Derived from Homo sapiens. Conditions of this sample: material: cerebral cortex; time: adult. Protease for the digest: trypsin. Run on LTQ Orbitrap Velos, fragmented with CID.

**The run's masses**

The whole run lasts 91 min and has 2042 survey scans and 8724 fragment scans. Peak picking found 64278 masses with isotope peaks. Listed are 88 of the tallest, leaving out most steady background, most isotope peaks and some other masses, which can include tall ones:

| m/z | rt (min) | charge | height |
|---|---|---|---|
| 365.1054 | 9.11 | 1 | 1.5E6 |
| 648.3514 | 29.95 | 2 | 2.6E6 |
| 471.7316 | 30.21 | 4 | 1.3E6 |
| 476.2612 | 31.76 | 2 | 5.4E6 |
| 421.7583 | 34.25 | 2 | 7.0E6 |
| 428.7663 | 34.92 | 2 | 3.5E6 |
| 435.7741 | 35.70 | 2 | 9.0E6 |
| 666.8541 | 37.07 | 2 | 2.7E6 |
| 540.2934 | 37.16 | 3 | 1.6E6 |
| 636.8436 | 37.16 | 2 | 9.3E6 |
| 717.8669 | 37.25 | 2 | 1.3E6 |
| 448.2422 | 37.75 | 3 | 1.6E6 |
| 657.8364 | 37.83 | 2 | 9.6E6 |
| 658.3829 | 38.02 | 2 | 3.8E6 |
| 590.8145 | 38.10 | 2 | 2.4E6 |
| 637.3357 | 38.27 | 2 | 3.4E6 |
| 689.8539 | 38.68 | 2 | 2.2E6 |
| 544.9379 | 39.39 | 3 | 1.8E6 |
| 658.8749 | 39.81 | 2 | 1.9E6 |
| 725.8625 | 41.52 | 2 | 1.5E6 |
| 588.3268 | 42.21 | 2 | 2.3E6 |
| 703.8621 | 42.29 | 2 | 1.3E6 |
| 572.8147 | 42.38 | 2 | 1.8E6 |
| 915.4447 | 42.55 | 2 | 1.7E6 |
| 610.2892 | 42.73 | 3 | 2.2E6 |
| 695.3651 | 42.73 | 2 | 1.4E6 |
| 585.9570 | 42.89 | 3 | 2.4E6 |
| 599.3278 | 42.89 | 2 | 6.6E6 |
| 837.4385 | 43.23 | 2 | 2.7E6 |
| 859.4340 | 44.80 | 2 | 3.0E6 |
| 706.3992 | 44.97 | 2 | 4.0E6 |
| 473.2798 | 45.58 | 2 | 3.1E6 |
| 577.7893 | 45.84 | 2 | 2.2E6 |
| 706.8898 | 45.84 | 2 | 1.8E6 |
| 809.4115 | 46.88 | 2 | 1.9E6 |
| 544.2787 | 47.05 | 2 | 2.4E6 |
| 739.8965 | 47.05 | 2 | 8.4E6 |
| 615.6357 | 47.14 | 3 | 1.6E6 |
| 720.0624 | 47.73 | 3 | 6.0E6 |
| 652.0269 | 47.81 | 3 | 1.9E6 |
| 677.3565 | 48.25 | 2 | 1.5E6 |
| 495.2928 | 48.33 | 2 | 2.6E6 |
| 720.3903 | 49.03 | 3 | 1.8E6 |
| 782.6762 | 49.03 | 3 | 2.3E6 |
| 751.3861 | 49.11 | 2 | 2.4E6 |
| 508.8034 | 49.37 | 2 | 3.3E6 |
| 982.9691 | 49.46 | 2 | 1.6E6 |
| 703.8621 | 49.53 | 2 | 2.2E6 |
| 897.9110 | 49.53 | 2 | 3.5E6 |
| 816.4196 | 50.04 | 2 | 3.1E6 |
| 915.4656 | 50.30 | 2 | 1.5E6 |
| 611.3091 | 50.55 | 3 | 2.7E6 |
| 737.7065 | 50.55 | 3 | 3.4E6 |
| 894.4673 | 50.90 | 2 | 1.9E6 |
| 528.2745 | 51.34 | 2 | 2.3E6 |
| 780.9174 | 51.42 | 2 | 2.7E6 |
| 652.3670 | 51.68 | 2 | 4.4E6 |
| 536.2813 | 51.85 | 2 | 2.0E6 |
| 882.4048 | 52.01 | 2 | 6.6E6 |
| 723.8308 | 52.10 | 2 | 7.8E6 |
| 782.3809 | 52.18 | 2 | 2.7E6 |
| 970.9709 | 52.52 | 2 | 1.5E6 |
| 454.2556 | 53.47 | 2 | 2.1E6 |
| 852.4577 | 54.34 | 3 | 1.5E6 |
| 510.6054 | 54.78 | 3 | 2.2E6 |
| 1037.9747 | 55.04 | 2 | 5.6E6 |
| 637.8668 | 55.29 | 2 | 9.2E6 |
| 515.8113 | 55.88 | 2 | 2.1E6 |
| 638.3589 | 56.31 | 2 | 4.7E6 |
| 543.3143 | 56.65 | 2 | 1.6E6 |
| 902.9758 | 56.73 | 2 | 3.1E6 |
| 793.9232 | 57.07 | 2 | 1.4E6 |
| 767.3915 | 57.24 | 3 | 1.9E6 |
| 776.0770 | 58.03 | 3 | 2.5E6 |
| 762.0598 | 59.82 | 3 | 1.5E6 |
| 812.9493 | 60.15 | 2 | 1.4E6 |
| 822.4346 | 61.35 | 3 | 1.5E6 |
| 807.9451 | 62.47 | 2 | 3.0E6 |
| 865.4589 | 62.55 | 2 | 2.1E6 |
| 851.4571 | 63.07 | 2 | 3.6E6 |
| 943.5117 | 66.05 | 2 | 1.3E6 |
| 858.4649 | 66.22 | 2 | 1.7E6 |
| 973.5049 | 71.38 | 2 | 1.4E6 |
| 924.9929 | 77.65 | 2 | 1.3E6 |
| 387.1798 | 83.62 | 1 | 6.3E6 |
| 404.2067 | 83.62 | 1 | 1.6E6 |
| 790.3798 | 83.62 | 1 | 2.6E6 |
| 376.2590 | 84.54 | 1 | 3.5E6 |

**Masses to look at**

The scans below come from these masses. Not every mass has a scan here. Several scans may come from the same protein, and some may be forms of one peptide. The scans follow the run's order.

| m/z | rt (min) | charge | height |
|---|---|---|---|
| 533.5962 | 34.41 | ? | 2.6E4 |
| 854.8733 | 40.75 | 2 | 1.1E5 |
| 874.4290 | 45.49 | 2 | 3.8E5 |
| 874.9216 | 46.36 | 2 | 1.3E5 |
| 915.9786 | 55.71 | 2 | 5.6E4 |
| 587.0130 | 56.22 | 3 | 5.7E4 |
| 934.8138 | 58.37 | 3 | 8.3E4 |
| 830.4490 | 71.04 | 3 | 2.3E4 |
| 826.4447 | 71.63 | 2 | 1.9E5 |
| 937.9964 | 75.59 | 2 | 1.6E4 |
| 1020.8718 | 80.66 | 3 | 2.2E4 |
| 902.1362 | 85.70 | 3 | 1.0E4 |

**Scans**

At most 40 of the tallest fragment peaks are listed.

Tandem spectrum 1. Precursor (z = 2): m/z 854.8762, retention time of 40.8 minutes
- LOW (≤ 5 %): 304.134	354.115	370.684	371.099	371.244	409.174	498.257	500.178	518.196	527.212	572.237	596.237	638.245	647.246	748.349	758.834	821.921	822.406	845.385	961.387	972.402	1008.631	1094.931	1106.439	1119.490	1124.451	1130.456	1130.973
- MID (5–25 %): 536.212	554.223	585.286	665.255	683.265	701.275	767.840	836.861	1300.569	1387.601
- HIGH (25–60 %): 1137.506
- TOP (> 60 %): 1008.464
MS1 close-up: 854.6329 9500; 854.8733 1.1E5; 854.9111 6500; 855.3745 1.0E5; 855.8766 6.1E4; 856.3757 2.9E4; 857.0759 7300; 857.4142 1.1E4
Putative IDs:
- SSFSYEPYYSTSYK (0.99)
Peak annotations: y4 = 498.26 | y5 = 585.29 | y6 = 748.35 | y8 = 1008.46 | y9 = 1137.51 | y10 = 1300.57 | y11 = 1387.60 | y12 2+ = 767.84 | b4 = 409.17 | b5 = 572.24 | b6 = 701.28 | b8 = 961.39 | b9 = 1124.45 | y9-H2O = 1119.49 | y12-H2O 2+ = 758.83 | b5-H2O = 554.22 | b6-H2O = 683.27 | b9-H2O = 1106.44 | int(FSYE) = 527.21

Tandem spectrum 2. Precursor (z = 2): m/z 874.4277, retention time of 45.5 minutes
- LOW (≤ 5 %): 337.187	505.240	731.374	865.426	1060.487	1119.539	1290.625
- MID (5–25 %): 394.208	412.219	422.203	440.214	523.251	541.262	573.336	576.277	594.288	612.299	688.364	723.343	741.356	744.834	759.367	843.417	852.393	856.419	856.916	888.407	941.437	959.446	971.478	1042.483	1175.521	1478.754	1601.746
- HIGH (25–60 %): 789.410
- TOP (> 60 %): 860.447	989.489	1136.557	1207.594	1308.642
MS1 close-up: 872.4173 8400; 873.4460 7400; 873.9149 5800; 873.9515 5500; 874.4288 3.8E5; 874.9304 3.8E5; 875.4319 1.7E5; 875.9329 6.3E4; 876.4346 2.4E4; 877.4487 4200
Putative IDs:
- GPDGLTAFEATDNQAIK (0.99)
Peak annotations: y5 = 573.34 | y6 = 688.36 | y7 = 789.41 | y8 = 860.45 | y9 = 989.49 | y10 = 1136.56 | y11 = 1207.59 | y12 = 1308.64 | y14 = 1478.75 | b5 = 440.21 | b6 = 541.26 | b7 = 612.30 | b8 = 759.37 | b9 = 888.41 | b10 = 959.45 | b11 = 1060.49 | b12 = 1175.52 | b16 = 1601.75 | y8-NH3 = 843.42 | y9-H2O = 971.48 | y10-NH3 = 1119.54 | y12-H2O = 1290.63 | b5-H2O = 422.20 | b6-H2O = 523.25 | b7-H2O = 594.29 | b8-H2O = 741.36 | b10-H2O = 941.44 | b11-H2O = 1042.48 | a5 = 412.22 | a8 = 731.37 | parent-H2O 2+ = 865.43

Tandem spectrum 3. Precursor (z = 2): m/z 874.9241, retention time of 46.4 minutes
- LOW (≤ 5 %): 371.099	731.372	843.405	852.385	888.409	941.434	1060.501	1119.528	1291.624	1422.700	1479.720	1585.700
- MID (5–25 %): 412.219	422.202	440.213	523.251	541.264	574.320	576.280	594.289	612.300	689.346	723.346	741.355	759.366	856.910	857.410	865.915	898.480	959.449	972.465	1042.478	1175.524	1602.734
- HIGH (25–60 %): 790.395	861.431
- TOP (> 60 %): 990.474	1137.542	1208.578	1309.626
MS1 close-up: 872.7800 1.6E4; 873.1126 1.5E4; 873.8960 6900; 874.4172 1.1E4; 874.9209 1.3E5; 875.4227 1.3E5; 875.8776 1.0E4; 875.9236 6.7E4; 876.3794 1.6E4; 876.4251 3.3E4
Against scan 2, the neutral mass is about 0.99 Da heavier. Shared peaks include that scan's b5, b6, b7, b8, b9, b10, b11 and b12. Shifted by that mass: that scan's b16 to 1602.73, y5 to 574.32, y6 to 689.35, y7 to 790.40, y8 to 861.43.
Putative IDs:
- GPDGLTAFEATDNQ[Deamidated]AIK (0.50)
- GPDGLTAFEATDN[Deamidated]QAIK (0.45)
Localization is not certain.
Peak annotations (top candidate): y5 = 574.32 | y6 = 689.35 | y7 = 790.40 | y8 = 861.43 | y9 = 990.47 | y10 = 1137.54 | y11 = 1208.58 | y12 = 1309.63 | y13 = 1422.70 | y14 = 1479.72 | b5 = 440.21 | b6 = 541.26 | b7 = 612.30 | b8 = 759.37 | b9 = 888.41 | b10 = 959.45 | b11 = 1060.50 | b12 = 1175.52 | b16 = 1602.73 | y9-H2O = 972.47 | y10-H2O = 1119.53 | y12-H2O = 1291.62 | y14-H2O 2+ = 731.37 | b5-H2O = 422.20 | b6-H2O = 523.25 | b7-H2O = 594.29 | b8-H2O = 741.36 | b10-H2O = 941.43 | b11-H2O = 1042.48 | b16-NH3 = 1585.70 | a5 = 412.22 | parent-H2O 2+ = 865.92

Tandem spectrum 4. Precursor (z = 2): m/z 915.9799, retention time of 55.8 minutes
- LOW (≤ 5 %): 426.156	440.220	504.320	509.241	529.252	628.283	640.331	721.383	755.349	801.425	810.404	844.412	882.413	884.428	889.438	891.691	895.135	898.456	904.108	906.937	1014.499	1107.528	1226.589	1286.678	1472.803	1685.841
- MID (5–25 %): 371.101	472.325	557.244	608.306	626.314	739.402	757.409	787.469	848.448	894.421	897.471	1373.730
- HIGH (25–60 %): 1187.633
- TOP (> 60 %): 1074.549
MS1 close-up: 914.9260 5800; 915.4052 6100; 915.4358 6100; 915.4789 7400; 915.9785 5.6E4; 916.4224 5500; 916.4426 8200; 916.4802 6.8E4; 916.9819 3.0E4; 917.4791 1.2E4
Putative IDs:
- QTQ[Deamidated]VSVLPEGGETPLFK (0.50)
- Q[Deamidated]TQVSVLPEGGETPLFK (0.50)
Localization is not certain.
Peak annotations (top candidate): y4 = 504.32 | y8 = 848.45 | y10 = 1074.55 | y11 = 1187.63 | y13 = 1373.73 | y14 = 1472.80 | y15 2+ = 801.43 | b7 = 757.41 | b12 = 1226.59 | y16-NH3 = 1685.84 | b4-H2O = 440.22 | b6-H2O = 626.31 | b7-H2O = 739.40

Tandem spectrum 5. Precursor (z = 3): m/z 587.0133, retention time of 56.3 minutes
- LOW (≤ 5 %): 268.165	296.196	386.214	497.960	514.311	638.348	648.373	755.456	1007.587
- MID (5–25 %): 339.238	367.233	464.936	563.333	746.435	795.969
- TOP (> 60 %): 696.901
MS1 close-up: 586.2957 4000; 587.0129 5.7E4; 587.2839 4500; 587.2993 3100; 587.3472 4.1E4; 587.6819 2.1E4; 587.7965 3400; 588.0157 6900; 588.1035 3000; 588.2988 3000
Putative IDs:
- APVVPQALIDQLKPGGR (0.90)
Peak annotations: y4 = 386.21 | y5 = 514.31 | y7 = 755.46 | y12 2+ = 648.37 | y13 2+ = 696.90 | y14 2+ = 746.44 | y14 3+ = 497.96 | y15 2+ = 795.97 | y16 3+ = 563.33 | b3 = 268.17 | b4 = 367.23 | a4 = 339.24 | int(PVV) = 296.20 | int(PQALID) = 638.35

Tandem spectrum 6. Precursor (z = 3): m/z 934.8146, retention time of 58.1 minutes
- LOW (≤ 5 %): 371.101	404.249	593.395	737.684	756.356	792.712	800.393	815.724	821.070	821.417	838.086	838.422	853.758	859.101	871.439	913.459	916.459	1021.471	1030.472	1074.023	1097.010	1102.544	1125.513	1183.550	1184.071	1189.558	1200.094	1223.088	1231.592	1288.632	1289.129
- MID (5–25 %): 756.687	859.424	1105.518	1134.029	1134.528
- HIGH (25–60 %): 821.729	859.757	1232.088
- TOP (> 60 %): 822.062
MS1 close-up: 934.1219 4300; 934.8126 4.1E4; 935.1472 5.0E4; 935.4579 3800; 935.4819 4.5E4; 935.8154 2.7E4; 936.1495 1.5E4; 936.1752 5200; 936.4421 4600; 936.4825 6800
Putative IDs:
- LILPVGPAGGN[Deamidated]Q[Deamidated]M[Oxidation]LEQYDKLQDGSIK (0.15)
- LILPVGPAGGN[Deamidated]QM[Oxidation]LEQ[Deamidated]YDKLQDGSIK (0.15)
- LILPVGPAGGN[Deamidated]QM[Oxidation]LEQYDKLQ[Deamidated]DGSIK (0.15)
- LILPVGPAGGNQ[Deamidated]M[Oxidation]LEQ[Deamidated]YDKLQDGSIK (0.15)
Localization is not certain.
Peak annotations (top candidate): y4 = 404.25 | y18 2+ = 1021.47 | y20 2+ = 1105.52 | y21 2+ = 1134.03 | y23 2+ = 1232.09 | y23 3+ = 821.73 | y24 2+ = 1288.63 | y24 3+ = 859.42 | b22 2+ = 1200.09 | y20-NH3 2+ = 1097.01 | y21-NH3 2+ = 1125.51 | y23-H2O 2+ = 1223.09 | y23 3+ M+1 = 822.06 | y24 3+ M+1 = 859.76 | y21 2+ M+1 = 1134.53 | y24 2+ M+1 = 1289.13

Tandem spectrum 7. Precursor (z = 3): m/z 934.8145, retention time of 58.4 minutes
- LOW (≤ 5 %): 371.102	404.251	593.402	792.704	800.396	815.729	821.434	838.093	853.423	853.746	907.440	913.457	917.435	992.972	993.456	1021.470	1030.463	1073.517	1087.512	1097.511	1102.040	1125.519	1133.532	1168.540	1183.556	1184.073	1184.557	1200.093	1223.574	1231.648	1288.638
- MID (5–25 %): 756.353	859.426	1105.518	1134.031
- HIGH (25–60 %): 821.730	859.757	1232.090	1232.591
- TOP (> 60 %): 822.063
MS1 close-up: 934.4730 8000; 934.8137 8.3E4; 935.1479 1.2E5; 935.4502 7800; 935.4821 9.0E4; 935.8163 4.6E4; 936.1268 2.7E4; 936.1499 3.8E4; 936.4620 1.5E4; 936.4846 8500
Putative IDs:
- LILPVGPAGGNQ[Deamidated]M[Oxidation]LEQ[Deamidated]YDKLQDGSIK (0.20)
- LILPVGPAGGNQ[Deamidated]M[Oxidation]LEQYDKLQ[Deamidated]DGSIK (0.20)
- LILPVGPAGGNQM[Oxidation]LEQ[Deamidated]YDKLQ[Deamidated]DGSIK (0.15)
- LILPVGPAGGN[Deamidated]Q[Deamidated]M[Oxidation]LEQYDKLQDGSIK (0.10)
Localization is not certain.
Peak annotations (top candidate): y4 = 404.25 | y15 2+ = 907.44 | y17 2+ = 992.97 | y18 2+ = 1021.47 | y20 2+ = 1105.52 | y21 2+ = 1134.03 | y22 2+ = 1183.56 | y23 2+ = 1232.09 | y23 3+ = 821.73 | y24 2+ = 1288.64 | y24 3+ = 859.43 | b6 = 593.40 | b22 2+ = 1200.09 | y20-CH4SO 2+ = 1073.52 | y21-NH3 2+ = 1125.52 | y23-NH3 2+ = 1223.57 | y23 3+ M+1 = 822.06 | y24 3+ M+1 = 859.76 | y23 2+ M+1 = 1232.59

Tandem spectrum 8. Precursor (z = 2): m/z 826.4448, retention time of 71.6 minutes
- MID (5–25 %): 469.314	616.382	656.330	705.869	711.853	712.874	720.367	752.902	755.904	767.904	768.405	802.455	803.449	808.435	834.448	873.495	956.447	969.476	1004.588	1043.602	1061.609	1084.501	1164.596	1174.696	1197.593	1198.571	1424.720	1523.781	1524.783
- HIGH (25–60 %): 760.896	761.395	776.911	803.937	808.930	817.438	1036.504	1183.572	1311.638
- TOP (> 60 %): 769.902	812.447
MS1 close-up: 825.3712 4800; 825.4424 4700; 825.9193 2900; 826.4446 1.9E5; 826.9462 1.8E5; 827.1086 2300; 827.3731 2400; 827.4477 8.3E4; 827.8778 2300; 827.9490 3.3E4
Putative IDs:
- LVKGGDLFDAITSSTK (0.65)
Peak annotations: y9 = 969.48 | y11 = 1197.59 | y13 = 1311.64 | y14 2+ = 720.37 | y15 2+ = 769.90 | y14-NH3 2+ = 711.85 | y15-H2O 2+ = 760.90 | y15-NH3 2+ = 761.40 | parent-H2O 2+ = 817.44

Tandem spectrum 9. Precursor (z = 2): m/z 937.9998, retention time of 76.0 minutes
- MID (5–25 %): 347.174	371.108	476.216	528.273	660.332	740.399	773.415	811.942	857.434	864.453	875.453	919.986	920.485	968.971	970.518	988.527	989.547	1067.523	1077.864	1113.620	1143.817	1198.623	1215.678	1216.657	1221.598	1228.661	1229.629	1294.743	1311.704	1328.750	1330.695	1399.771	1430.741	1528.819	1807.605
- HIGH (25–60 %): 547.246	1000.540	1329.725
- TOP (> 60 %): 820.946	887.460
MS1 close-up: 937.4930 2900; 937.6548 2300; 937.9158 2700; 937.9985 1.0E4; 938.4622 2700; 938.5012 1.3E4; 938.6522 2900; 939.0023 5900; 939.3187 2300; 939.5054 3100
Putative IDs:
- FSPLTTN[Deamidated]LINLLAEN[Deamidated]GR (0.99)
Peak annotations: y3 = 347.17 | y4 = 476.22 | y5 = 547.25 | y6 = 660.33 | y7 = 773.42 | y8 = 887.46 | y9 = 1000.54 | y10 = 1113.62 | y11 = 1228.66 | y12 = 1329.73 | y13 = 1430.74 | y15 2+ = 820.95 | y16 2+ = 864.45 | b8 = 875.45 | b9 = 988.53 | b11 = 1215.68 | b12 = 1328.75 | b13 = 1399.77 | b14 = 1528.82 | y15-H2O 2+ = 811.94 | b5-H2O = 528.27 | b8-H2O = 857.43 | b9-H2O = 970.52 | b11-NH3 = 1198.62 | b12-NH3 = 1311.70

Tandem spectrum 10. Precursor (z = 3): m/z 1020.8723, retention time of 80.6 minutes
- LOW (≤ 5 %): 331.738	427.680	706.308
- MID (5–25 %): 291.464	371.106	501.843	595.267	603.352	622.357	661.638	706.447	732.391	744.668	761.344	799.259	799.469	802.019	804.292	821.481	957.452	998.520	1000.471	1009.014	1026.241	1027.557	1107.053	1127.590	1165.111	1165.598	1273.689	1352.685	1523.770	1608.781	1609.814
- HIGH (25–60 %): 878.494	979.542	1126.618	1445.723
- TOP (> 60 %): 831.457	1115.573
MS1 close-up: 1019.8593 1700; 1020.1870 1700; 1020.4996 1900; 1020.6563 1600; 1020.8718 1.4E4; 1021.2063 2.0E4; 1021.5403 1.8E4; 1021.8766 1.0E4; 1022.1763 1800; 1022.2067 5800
Putative IDs:
- VEKFDLVPVPTNLYGDFFTGDAYVILK (0.90)
Peak annotations: y6 = 706.45 | y7 = 821.48 | y8 = 878.49 | y9 = 979.54 | y10 = 1126.62 | y11 = 1273.69 | y13 = 1445.72 | y14 = 1608.78 | y20 2+ = 1115.57 | y21 2+ = 1165.11 | y24 2+ = 1352.69 | b6 = 732.39 | b7 = 831.46 | y20-NH3 2+ = 1107.05 | int(PVPTNL) = 622.36

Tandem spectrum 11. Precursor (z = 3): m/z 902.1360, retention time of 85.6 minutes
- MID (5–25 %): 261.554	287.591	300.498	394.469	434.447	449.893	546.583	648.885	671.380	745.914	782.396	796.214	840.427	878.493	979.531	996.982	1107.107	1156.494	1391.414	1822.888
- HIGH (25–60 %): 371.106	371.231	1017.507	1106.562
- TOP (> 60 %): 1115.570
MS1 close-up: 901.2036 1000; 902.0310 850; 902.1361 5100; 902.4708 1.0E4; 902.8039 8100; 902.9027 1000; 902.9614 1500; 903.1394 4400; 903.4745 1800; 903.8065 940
Compared with scan 10, the neutral mass is about 356.21 Da lighter. The peaks in common include scan 10's y8, y9 and y20 2+.
Putative IDs:
- FDLVPVPTNLYGDFFTGDAYVILK (0.60)
Peak annotations: y8 = 878.49 | y9 = 979.53 | y18 2+ = 1017.51 | y20 2+ = 1115.57 | b6 = 671.38 | y20-H2O 2+ = 1106.56

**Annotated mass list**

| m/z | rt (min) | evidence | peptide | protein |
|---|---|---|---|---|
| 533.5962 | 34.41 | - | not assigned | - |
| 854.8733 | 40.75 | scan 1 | SSFSYEPYYSTSYK | NEFL |
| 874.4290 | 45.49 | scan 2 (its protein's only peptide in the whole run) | GPDGLTAFEATDNQAIK | MTPN (rests on one peptide) |
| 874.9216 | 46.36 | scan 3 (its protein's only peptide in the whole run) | GPDGLTAFEATDNQ[Deamidated]AIK (site uncertain) | MTPN (rests on one peptide) |
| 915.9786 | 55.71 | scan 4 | QTQ[Deamidated]VSVLPEGGETPLFK (site uncertain) | GSN |
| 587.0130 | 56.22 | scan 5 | APVVPQALIDQLKPGGR | PCMT1 |
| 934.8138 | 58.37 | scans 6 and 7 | LILPVGPAGGNQ[Deamidated]M[Oxidation]LEQ[Deamidated]YDKLQDGSIK (only a guess) | PCMT1, if the peptide is right |
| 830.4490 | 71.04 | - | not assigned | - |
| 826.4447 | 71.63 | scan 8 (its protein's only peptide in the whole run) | LVKGGDLFDAITSSTK (uncertain) | DCLK2, if the peptide is right (rests on one peptide) |
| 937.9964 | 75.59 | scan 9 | FSPLTTN[Deamidated]LINLLAEN[Deamidated]GR | ATP5PO |
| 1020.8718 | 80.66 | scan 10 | VEKFDLVPVPTNLYGDFFTGDAYVILK | GSN |
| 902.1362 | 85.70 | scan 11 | FDLVPVPTNLYGDFFTGDAYVILK (uncertain) | GSN, if the peptide is right |

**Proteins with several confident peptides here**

- Scans 4 and 10: 2 peptides of Gelsolin (GSN, P06396). These scans cover residues 73-99 and 374-390 of its 782 residues. Scan 11 may belong here too.